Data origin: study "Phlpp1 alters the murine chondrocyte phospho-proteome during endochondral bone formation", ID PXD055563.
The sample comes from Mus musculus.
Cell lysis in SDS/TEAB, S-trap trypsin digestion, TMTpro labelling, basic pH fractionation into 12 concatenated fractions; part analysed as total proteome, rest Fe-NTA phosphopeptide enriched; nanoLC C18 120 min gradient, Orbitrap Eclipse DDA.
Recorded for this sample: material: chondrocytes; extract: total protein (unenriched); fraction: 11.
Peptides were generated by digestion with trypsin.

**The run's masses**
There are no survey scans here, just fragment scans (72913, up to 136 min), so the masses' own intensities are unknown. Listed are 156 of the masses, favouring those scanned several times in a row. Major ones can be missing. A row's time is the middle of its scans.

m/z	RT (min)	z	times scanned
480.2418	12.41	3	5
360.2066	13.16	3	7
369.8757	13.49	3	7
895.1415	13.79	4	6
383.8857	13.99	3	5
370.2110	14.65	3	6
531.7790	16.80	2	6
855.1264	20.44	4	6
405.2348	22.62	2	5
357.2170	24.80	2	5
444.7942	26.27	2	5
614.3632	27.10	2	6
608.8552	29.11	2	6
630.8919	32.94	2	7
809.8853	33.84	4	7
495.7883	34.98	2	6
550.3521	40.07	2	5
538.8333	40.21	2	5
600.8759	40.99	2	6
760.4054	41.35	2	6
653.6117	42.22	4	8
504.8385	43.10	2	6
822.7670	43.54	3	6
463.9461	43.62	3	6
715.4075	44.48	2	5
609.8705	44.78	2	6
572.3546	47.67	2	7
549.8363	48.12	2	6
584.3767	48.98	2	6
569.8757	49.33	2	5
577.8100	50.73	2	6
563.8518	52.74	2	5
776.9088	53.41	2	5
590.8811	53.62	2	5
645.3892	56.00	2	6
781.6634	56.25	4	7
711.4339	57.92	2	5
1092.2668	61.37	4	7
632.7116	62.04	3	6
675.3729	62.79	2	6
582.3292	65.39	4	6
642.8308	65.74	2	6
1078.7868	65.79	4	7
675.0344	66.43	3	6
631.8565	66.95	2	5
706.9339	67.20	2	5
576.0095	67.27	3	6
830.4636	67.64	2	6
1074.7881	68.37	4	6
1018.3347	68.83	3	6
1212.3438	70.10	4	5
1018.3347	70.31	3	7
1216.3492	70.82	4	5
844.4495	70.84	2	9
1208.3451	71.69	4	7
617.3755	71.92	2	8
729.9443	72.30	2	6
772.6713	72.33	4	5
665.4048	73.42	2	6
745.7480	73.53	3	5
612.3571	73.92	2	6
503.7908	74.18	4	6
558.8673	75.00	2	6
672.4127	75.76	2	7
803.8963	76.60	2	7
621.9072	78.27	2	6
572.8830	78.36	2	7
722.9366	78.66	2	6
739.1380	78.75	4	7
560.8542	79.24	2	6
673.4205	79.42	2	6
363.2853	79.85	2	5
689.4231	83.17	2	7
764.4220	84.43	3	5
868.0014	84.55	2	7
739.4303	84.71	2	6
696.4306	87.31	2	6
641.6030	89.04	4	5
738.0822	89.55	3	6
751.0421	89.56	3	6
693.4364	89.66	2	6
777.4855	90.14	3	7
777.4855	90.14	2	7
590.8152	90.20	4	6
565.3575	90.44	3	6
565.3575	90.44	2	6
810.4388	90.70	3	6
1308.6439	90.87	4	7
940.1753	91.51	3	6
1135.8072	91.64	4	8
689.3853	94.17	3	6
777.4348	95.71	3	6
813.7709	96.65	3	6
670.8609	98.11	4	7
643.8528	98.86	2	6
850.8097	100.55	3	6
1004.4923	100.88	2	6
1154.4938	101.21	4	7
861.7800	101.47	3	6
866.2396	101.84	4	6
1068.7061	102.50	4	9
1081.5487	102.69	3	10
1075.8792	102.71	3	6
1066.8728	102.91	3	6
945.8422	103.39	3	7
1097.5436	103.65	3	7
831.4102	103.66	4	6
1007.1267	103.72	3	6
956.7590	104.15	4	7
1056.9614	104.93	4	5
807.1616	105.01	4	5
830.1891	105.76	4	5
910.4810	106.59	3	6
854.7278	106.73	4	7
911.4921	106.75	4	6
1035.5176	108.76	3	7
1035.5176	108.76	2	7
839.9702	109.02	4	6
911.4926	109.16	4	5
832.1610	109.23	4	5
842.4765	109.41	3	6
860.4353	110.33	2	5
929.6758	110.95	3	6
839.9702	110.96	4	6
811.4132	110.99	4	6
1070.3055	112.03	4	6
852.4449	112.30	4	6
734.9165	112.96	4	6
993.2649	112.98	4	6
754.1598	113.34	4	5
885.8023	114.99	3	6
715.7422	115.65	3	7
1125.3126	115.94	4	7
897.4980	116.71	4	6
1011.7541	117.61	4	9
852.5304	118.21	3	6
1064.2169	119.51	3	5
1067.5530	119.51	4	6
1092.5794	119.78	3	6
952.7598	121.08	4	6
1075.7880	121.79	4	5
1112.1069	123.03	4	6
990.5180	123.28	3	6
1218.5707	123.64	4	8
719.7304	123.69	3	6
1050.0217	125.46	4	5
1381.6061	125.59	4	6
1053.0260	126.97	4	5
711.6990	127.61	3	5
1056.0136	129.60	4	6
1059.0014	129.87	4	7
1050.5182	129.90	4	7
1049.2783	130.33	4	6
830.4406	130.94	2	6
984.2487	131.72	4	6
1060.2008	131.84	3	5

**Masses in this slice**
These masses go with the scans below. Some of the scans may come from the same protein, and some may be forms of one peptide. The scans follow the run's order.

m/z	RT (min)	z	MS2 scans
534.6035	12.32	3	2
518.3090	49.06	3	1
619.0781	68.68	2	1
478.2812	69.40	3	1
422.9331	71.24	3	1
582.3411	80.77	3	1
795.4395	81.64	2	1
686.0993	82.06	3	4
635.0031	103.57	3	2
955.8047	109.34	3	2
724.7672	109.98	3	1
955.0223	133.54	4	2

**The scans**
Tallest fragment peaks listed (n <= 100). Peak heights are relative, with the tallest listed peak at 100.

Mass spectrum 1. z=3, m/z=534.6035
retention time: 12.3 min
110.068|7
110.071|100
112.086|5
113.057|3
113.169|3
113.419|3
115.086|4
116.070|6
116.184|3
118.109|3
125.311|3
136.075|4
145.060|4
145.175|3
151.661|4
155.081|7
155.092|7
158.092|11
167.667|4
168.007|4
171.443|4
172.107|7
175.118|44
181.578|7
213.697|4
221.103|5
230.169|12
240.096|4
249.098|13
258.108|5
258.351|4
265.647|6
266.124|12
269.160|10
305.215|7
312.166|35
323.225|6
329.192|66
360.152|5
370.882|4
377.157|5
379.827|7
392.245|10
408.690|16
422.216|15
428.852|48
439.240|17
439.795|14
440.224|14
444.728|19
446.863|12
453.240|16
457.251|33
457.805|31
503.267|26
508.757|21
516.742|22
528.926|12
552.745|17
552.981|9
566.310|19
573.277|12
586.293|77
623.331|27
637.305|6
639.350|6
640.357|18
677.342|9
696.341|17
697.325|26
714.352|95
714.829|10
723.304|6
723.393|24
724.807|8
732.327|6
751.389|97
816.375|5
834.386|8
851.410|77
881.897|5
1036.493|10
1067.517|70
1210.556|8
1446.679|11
Candidate: (+304.21)-SSSGQHQEQPGR
Confidence: confident
From: Proline-rich coiled-coil 2B (Prrc2b, F8WHT3)
Peak annotations:
110.07  imm. H
751.39  b5
714.35  y6
851.41  y7
586.29  y5
329.19  y3
175.12  y1
312.17  y3-NH3
457.25  y4
623.33  b4
697.33  y6-NH3
723.39  a5
508.76  b7++
566.31  b3
444.73  b6++
439.24  y4-H2O
696.34  y6-H2O
440.22  y4-NH3
528.93  prec-NH3+++
573.28  b8++
266.12  internal-QH
158.09  y1-NH3
392.25  b1
1036.49  y9
834.39  y7-NH3
1210.56  y11
155.08  internal-PG
305.22  whole tag
637.31  b9++
258.11  internal-QE
112.09  imm. R-NH3
360.15  internal-SSGQ
240.10  internal-QE-H2O
145.06  internal-SG

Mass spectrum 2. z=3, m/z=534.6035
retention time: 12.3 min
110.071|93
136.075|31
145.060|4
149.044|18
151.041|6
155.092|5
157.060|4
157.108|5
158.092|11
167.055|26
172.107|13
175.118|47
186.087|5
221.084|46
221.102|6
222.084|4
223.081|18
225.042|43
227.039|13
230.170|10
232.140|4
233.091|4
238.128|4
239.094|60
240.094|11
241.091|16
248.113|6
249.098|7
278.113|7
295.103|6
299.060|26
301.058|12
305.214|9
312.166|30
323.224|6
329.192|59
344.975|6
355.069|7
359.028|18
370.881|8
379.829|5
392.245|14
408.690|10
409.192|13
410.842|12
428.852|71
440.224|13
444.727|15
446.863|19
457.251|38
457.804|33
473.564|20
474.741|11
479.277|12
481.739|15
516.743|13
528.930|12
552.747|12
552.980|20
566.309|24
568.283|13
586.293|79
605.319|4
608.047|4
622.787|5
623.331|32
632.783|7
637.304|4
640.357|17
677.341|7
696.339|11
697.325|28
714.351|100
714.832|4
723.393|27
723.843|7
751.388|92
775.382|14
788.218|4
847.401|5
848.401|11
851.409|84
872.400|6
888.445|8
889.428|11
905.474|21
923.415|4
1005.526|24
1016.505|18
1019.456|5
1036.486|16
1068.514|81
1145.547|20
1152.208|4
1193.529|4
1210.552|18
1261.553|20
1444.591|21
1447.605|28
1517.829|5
The same precursor as scan 1 and at about the same time. Recurring here: that scan's y1, y3, y4, y5, y6, y7, y9 and y11.
Candidate: (+304.21)-SSSGQHQEQPGR
Confidence: confident
From: Proline-rich coiled-coil 2B (Prrc2b, F8WHT3)
Peak annotations:
714.35  y6
110.07  imm. H
751.39  b5
851.41  y7
586.29  y5
329.19  y3
175.12  y1
457.25  y4
623.33  b4
312.17  y3-NH3
697.33  y6-NH3
723.39  a5
566.31  b3
1145.55  b8
1016.51  b7
1210.55  y11
1036.49  y9
444.73  b6++
392.25  b1
440.22  y4-NH3
568.28  y5-H2O
528.93  prec-NH3+++
479.28  b2
696.34  y6-H2O
158.09  y1-NH3
305.21  whole tag
888.45  b6
157.11  y1-H2O
1019.46  y9-NH3
186.09  internal-GQ
1193.53  y11-NH3
232.14  y2
605.32  b4-H2O
637.30  b9++
145.06  internal-SG

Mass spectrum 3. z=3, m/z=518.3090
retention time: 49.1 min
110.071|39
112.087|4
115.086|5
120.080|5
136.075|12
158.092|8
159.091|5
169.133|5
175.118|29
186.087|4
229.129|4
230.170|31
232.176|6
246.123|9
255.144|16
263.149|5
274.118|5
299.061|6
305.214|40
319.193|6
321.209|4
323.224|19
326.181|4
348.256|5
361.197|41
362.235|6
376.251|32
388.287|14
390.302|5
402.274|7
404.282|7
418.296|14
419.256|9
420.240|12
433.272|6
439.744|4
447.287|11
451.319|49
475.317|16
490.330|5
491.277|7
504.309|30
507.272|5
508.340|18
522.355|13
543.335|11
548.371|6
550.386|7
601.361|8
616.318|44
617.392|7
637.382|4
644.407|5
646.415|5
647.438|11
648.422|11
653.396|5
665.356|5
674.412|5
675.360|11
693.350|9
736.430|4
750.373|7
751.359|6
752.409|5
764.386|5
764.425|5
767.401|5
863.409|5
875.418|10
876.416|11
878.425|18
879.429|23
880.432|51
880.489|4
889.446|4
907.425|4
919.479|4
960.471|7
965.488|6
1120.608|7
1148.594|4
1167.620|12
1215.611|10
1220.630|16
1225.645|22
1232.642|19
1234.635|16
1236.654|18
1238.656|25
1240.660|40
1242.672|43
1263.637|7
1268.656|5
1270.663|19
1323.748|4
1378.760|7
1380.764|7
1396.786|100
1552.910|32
Candidate: (+304.21)-LGC(+57.02)DRPVK(+304.21)
Confidence: probable
From: F-box-like/WD repeat-containing protein TBL1X (Tbl1x, Q9QXE7)
Peak annotations:
451.32  y1
305.21  whole tag
1552.91  prec
475.32  b2
418.30  b1
647.44  y3
550.39  y2
750.37  b4
402.27  y4++
390.30  a1
112.09  imm. R-NH3
889.45  b5-NH3

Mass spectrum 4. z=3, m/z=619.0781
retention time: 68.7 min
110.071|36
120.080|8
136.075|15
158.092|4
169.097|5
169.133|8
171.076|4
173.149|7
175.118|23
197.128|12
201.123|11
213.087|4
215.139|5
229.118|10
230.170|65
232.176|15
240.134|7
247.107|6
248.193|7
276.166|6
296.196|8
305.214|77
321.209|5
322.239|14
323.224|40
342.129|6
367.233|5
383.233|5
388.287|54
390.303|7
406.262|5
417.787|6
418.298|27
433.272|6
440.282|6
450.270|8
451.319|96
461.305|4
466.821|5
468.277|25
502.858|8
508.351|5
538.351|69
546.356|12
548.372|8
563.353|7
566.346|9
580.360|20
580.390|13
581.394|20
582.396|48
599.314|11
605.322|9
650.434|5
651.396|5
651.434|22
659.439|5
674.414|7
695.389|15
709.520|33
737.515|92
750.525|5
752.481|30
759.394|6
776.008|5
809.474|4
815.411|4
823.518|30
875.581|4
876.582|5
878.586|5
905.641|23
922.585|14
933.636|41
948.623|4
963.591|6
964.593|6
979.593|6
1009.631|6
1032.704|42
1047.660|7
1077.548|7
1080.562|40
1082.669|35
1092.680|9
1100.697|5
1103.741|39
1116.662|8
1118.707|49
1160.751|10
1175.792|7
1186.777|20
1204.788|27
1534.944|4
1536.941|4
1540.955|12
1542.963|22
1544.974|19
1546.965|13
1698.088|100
Candidate: (+304.21)-K(+304.21)PVVATISK(+304.21)
Confidence: confident
From: Cystine/glutamate transporter (Slc7a11, Q9WTR6)
Peak annotations:
451.32  y1
737.52  b1
305.21  whole tag
538.35  y2
1118.71  y8
1032.70  b4
933.64  b3
1103.74  b5
709.52  a1
823.52  y5
752.48  y4
1204.79  b6
468.28  internal-PVVAT
905.64  a3
651.43  y3
1186.78  b6-H2O
922.59  y6
296.20  internal-PVV
417.79  b2++
659.44  b7++
650.43  b7-H2O++
1100.70  y8-H2O
367.23  internal-PVVA

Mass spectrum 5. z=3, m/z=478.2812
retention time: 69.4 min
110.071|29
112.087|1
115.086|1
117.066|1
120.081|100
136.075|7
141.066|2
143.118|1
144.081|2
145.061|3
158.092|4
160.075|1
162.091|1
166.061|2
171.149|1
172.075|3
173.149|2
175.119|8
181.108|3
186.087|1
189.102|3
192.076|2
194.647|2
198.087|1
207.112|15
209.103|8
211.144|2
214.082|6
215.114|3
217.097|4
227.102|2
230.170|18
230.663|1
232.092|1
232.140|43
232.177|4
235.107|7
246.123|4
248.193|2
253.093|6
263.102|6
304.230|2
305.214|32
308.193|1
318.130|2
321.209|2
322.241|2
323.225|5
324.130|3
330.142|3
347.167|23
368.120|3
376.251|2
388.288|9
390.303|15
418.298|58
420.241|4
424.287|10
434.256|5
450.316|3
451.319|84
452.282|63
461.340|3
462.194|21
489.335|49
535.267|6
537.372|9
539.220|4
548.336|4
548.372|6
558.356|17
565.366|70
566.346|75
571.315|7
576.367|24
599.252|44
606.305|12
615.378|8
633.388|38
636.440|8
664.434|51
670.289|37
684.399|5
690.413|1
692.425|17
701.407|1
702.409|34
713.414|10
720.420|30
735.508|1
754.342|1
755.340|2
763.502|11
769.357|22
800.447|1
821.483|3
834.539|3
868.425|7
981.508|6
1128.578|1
Candidate: (+304.21)-LASGSFDK(+304.21)
Confidence: confident
From: F-box-like/WD repeat-containing protein TBL1X (Tbl1x, Q9QXE7) (or a close relative)
Peak annotations:
120.08  imm. F
451.32  y1
566.35  y2
418.30  b1
489.34  b2
633.39  b4
702.41  b5-H2O
305.21  whole tag
720.42  b5
576.37  b3
692.43  a5
558.36  b3-H2O
207.11  internal-SF-CO
390.30  a1
713.41  y3
615.38  b4-H2O
235.11  internal-SF
548.37  a3
214.08  internal-SGS-H2O
263.10  internal-FD
217.10  internal-SF-H2O
548.34  y2-H2O
145.06  internal-SG
461.34  a2
117.07  internal-SG-CO
232.09  internal-SGS
800.45  y4
Probable second peptide in the scan: (+304.21)-FLVVAHDDGR (3+, m/z 478.27): y1 175.12, y2 232.14, y3 347.17, y4 462.19, b2 565.37, y5 599.25, b3 664.43, y6 670.29, b4 763.50, y7 769.36, b5 834.54, y8 868.43, y9 981.51

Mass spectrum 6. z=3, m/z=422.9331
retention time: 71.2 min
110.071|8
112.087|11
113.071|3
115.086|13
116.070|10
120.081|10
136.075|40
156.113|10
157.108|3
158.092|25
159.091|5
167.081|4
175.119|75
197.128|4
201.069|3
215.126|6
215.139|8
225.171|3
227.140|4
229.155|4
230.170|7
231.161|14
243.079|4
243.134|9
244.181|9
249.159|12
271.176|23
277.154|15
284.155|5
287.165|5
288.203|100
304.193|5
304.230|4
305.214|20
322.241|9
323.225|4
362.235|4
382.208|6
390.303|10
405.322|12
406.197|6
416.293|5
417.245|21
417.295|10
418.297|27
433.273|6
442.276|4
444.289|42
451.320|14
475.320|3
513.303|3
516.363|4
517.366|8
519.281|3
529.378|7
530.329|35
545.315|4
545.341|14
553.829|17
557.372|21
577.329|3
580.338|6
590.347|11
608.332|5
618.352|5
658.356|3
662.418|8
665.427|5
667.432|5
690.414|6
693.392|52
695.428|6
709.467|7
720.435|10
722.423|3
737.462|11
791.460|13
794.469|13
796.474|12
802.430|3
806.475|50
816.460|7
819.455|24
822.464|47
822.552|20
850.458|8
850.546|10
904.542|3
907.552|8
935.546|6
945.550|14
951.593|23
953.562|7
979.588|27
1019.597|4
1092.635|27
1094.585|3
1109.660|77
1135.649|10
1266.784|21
Candidate: (+304.21)-RIYLELR
Confidence: confident
From: Acidic leucine-rich nuclear phosphoprotein 32 family member A (Anp32a, O35381)
Peak annotations:
288.20  y2
175.12  y1
693.39  y5
806.48  y6
136.08  imm. Y
530.33  y4
979.59  b5
158.09  y1-NH3
951.59  a5
271.18  y2-NH3
417.25  y3
557.37  b2-NH3
1266.78  prec
305.21  whole tag
822.55  a4
231.16  b1++
737.46  b3
112.09  imm. R-NH3
850.55  b4
720.44  b3-NH3
709.47  a3
406.20  internal-YLE
157.11  y1-H2O
513.30  y4-NH3
519.28  internal-IYLE

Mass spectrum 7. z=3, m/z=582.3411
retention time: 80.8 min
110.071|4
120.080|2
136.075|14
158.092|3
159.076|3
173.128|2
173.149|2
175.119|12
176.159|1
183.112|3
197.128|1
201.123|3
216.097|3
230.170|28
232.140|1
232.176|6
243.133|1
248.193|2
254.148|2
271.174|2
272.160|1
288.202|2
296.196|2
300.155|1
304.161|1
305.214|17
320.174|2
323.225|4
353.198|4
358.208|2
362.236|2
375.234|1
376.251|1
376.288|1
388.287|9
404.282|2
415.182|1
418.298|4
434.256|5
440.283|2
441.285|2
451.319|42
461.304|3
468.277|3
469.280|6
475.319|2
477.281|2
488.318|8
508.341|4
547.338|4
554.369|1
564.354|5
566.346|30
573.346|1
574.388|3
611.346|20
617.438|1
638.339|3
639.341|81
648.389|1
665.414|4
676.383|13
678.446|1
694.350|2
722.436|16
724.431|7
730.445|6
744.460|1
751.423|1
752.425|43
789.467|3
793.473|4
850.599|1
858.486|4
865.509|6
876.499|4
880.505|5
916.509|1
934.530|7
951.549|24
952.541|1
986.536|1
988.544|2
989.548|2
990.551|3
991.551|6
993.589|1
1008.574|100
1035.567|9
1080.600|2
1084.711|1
Candidate: (+304.21)-GNYILSAGVDK(+304.21)
Confidence: confident
From: F-box-like/WD repeat-containing protein TBL1X (Tbl1x, Q9QXE7)
Peak annotations:
639.34  b3
752.43  b4
451.32  y1
566.35  y2
611.35  a3
305.21  whole tag
722.44  y4
136.08  imm. Y
934.53  b6-H2O
724.43  a4
865.51  b5
880.51  y6
665.41  y3
793.47  y5
183.11  internal-LS-H2O
201.12  internal-LS
159.08  internal-SA
216.10  internal-SAG
1080.60  b8
362.24  b1
173.13  internal-LS-CO
254.15  internal-LSA-H2O
952.54  b6
993.59  y7
648.39  y3-NH3
272.16  internal-LSA

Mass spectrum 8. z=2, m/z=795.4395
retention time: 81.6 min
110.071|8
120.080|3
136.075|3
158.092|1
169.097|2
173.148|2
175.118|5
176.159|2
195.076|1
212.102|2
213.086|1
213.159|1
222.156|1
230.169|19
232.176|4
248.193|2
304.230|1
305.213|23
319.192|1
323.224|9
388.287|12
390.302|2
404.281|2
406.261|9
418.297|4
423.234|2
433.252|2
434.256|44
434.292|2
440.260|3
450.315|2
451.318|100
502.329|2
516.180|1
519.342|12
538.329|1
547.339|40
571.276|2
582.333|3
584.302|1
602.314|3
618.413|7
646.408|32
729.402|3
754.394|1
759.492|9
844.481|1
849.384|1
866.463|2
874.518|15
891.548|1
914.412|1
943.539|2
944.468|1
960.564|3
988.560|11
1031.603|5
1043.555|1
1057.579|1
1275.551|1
Candidate: (+304.21)-ELVLDNC(+47.98)K(+304.21)
Confidence: probable
From: Acidic leucine-rich nuclear phosphoprotein 32 family member A (Anp32a, O35381) (or a close relative)
Peak annotations:
451.32  y1
434.26  b1
547.34  b2
646.41  b3
305.21  whole tag
874.52  b5
519.34  a2
988.56  b6
406.26  a1
759.49  b4
618.41  a3
602.31  y2
960.56  a6
434.29  y1-NH3
584.30  y2-H2O
944.47  y5
213.16  internal-LV

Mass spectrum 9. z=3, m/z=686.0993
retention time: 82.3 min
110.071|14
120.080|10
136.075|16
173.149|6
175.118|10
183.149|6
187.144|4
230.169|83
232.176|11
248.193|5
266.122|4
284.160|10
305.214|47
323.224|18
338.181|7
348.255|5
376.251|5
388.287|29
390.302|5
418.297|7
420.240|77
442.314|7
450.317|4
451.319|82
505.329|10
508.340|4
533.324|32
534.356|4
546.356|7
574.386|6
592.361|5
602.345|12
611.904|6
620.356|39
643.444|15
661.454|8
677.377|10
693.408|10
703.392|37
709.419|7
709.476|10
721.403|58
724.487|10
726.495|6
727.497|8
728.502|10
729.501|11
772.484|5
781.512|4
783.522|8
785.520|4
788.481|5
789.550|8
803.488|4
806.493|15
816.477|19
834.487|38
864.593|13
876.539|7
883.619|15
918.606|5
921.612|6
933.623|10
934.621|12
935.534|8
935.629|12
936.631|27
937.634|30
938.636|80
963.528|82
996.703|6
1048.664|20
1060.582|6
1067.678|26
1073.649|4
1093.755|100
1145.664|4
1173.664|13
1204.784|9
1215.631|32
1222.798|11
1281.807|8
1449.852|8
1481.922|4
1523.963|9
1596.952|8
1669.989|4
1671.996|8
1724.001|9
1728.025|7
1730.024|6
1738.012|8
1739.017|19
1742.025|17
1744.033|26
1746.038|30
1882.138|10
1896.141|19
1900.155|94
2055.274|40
Candidate: (+304.21)-DLSTIEPLK(+304.21)K(+304.21)
Confidence: confident
From: Acidic leucine-rich nuclear phosphoprotein 32 family member A (Anp32a, O35381)
Peak annotations:
1093.76  y4
451.32  y1
963.53  b6
420.24  b1
721.40  b4
305.21  whole tag
620.36  b3
834.49  b5
703.39  b4-H2O
533.32  b2
816.48  b5-H2O
643.44  internal-PLK(+304.21)
806.49  a5
883.62  y2
1173.66  b8
602.35  b3-H2O
1222.80  y5
693.41  a4
505.33  a2
1204.78  y5-H2O
1523.96  y8
935.53  a6
442.31  y2++
546.36  y9+++
1060.58  b7
611.90  y5++
996.70  y3
592.36  a3
772.48  internal-EPLK(+304.21)
1145.66  a8
803.49  b9++

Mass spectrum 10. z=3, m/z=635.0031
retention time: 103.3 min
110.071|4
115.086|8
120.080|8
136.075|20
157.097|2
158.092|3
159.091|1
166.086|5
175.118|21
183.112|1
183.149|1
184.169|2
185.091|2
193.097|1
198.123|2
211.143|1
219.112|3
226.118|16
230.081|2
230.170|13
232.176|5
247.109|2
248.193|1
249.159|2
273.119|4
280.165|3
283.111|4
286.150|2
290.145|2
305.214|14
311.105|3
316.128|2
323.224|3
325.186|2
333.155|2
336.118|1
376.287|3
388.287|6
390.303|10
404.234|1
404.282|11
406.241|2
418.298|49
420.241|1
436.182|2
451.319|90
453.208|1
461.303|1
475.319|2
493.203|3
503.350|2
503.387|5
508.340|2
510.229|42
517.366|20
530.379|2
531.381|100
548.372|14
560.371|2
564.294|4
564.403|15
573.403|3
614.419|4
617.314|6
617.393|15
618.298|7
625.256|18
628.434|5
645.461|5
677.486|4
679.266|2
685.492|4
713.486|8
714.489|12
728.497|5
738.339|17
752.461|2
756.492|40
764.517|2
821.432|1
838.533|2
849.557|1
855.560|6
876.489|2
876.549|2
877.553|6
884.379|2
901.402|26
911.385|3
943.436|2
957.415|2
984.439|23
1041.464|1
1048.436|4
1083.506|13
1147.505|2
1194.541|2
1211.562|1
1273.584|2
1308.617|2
Candidate: (+304.21)-LLPQVM(+15.99)YLDGYDR
Confidence: confident
From: Acidic leucine-rich nuclear phosphoprotein 32 family member A (Anp32a, O35381)
Peak annotations:
531.38  b2
418.30  b1
510.23  y4
756.49  b4
901.40  y7
984.44  y8-CH4SO
175.12  y1
136.08  imm. Y
625.26  y5
738.34  y6
226.12  internal-PQ
305.21  whole tag
1083.51  y9-CH4SO
390.30  a1
855.56  b5
728.50  a4
628.43  b3
503.39  a2
1048.44  y8
283.11  internal-M(+15.99)Y-CO
273.12  y2-NH3
311.11  internal-M(+15.99)Y
158.09  y1-NH3
493.20  y4-NH3
325.19  internal-PQV
436.18  y3-NH3
1308.62  y11-CH4SO
198.12  internal-PQ-CO
290.15  y2
1147.51  y9
247.11  internal-VM(+15.99)
838.53  b5-NH3
884.38  y7-NH3
336.12  internal-DGY
183.15  internal-LP-CO
453.21  y3
211.14  internal-LP
1211.56  y10-CH4SO
Probable second peptide in the scan: (+304.21)-VLPVYM(+15.99)NSLLK(+304.21) (3+, m/z 634.39): y1 451.32, b2 517.37, y2 564.40, b3 614.42, y3 677.49, b4 713.49, y4 764.52, b5 876.55

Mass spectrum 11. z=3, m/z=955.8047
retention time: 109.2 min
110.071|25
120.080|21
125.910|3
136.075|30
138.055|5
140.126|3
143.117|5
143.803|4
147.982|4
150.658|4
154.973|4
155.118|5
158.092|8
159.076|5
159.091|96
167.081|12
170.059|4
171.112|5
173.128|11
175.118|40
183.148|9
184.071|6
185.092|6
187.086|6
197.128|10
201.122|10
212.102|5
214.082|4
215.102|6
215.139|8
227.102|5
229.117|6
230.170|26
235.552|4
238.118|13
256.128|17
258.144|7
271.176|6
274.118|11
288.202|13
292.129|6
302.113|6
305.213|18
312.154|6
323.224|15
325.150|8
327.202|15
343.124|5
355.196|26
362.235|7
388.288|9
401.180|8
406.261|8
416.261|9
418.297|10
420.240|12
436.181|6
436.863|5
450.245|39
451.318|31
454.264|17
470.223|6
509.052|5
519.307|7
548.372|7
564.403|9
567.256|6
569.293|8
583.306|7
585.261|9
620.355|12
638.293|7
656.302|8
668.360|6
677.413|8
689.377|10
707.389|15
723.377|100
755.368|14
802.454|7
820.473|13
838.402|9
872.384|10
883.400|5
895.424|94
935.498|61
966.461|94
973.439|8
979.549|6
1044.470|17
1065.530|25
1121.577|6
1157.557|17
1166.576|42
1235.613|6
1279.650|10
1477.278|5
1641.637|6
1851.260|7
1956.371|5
Candidate: (+304.21)-DVTSLDWNSDGTLLATGSYDGFAR
Confidence: confident
From: F-box-like/WD repeat-containing protein TBL1X (Tbl1x, Q9QXE7)
Peak annotations:
159.09  imm. W
935.50  b6
175.12  y1
450.25  y4
136.08  imm. Y
120.08  imm. F
305.21  whole tag
1044.47  y10
1157.56  y11
707.39  b4
820.47  b5
620.36  b3
420.24  b1
872.38  y8
689.38  b4-H2O
973.44  y9
158.09  y1-NH3
519.31  b2
802.45  b5-H2O
1235.61  b8
1121.58  b7

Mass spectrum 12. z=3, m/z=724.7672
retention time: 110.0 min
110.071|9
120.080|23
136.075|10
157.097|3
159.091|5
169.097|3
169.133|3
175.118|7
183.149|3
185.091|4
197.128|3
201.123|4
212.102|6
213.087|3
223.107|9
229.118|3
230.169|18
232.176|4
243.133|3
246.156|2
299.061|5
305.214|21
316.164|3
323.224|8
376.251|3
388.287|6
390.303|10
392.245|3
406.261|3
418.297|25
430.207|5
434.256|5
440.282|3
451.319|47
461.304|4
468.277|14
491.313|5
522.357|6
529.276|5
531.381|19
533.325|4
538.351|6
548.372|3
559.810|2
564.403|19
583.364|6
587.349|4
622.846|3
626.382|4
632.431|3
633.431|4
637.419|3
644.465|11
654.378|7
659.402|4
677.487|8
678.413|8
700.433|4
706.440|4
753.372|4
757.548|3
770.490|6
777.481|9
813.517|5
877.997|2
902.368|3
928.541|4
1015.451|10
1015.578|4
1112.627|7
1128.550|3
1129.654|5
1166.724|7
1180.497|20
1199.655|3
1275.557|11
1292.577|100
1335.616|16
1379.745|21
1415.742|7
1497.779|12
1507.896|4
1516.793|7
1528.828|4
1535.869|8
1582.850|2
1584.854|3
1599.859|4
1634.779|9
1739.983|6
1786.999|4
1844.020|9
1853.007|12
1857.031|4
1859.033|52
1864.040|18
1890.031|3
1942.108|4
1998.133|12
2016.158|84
Candidate: (+304.21)-LLLINNAATLGDVSK(+304.21) plus a sodium ion in place of a proton (+21.982 Da), site not determined
Confidence: likely
Could also be: (+304.21)-LIILRHGEGQWNK(+304.21), unlikely
From: Sepiapterin reductase (Spr, Q64105), if the peptide is right
Peak annotations for the leading candidate:
451.32  y1
418.30  b1
305.21  whole tag
531.38  b2
644.47  b3
390.30  a1
1535.87  b12
1415.74  y11
538.35  y2
1528.83  y12
637.42  y3
757.55  b4
878.00  y14++

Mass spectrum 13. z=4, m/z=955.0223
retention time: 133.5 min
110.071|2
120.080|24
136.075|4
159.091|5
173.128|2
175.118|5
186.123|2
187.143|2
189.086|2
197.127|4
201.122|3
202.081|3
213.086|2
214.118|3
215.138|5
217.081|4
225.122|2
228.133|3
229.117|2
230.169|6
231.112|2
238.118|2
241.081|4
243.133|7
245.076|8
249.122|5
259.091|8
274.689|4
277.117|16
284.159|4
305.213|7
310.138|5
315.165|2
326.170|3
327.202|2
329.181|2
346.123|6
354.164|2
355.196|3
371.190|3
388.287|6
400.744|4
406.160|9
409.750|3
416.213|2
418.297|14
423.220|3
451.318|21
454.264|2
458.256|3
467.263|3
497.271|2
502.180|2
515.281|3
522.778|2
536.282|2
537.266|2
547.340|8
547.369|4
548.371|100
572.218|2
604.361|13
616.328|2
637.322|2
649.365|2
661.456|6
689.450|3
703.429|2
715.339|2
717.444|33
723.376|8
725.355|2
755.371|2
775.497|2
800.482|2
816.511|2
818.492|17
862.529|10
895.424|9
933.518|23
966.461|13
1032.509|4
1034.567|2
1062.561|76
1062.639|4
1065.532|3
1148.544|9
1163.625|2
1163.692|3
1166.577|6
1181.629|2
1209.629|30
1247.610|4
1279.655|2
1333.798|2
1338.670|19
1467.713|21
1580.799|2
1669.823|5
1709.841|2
Candidate: (+304.21)-IEGLTDEFEELEFLSTINVGLTSISNLPK(+304.21)
Confidence: confident
From: Acidic leucine-rich nuclear phosphoprotein 32 family member A (Anp32a, O35381)
Peak annotations:
548.37  y2
1062.56  b7
717.44  b4
1209.63  b8
120.08  imm. F
933.52  b6
451.32  y1
1467.71  b10
1338.67  b9
818.49  b5
277.12  internal-EF
418.30  b1
604.36  b3
862.53  y5
406.16  internal-EFE
259.09  internal-EE
547.34  b2
245.08  internal-DE
305.21  whole tag
243.13  internal-EL
661.46  y3
346.12  internal-TDE
249.12  internal-EF-CO
215.14  internal-LT
241.08  internal-EE-H2O
217.08  internal-TD
274.69  y2++
197.13  internal-LT-H2O
1062.64  y7
201.12  internal-LS
202.08  internal-SN
689.45  a4
214.12  internal-NV
228.13  internal-IN
1163.69  y8
1034.57  a7
329.18  internal-TIN
1709.84  b12
416.21  internal-STIN
800.48  b5-H2O
1333.80  y10
315.17  internal-ISN
775.50  y4
225.12  internal-EL-H2O
327.20  internal-INV
1181.63  a8
1580.80  b11
186.12  internal-NV-CO
187.14  internal-LT-CO
173.13  internal-LS-CO
189.09  internal-ST

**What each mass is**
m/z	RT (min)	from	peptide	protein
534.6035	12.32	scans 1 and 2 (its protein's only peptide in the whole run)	(+304.21)-SSSGQHQEQPGR	Prrc2b (rests on one peptide)
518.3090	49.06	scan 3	(+304.21)-LGC(+57.02)DRPVK(+304.21)	Tbl1x
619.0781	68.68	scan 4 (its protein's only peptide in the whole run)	(+304.21)-K(+304.21)PVVATISK(+304.21)	Slc7a11 (rests on one peptide)
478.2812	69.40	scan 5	(+304.21)-LASGSFDK(+304.21)	Tbl1x (or a close relative)
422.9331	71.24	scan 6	(+304.21)-RIYLELR	Anp32a
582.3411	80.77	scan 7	(+304.21)-GNYILSAGVDK(+304.21)	Tbl1x
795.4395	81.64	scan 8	(+304.21)-ELVLDNC(+47.98)K(+304.21)	Anp32a (or a close relative)
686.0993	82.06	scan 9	(+304.21)-DLSTIEPLK(+304.21)K(+304.21)	Anp32a
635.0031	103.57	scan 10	(+304.21)-LLPQVM(+15.99)YLDGYDR	Anp32a
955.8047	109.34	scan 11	(+304.21)-DVTSLDWNSDGTLLATGSYDGFAR	Tbl1x
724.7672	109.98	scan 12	(+304.21)-LLLINNAATLGDVSK(+304.21) + a sodium ion in place of a proton (+21.982 Da) (site open) (uncertain)	Spr, if the peptide is right
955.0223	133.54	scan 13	(+304.21)-IEGLTDEFEELEFLSTINVGLTSISNLPK(+304.21)	Anp32a

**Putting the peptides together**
- Scans 3, 5, 7 and 11: 4 peptides of F-box-like/WD repeat-containing protein TBL1X (Tbl1x, Q9QXE7). These scans cover residues 240-263, 291-301, 349-356 and 470-477 of its 527 residues. 1 of the peptides could also come from a close relative.
- Scans 6, 8, 9, 10 and 13: 5 peptides of Acidic leucine-rich nuclear phosphoprotein 32 family member A (Anp32a, O35381). These scans cover residues 6-12, 21-28, 34-62, 102-111 and 138-150 of its 247 residues. 1 of the peptides could also come from a close relative.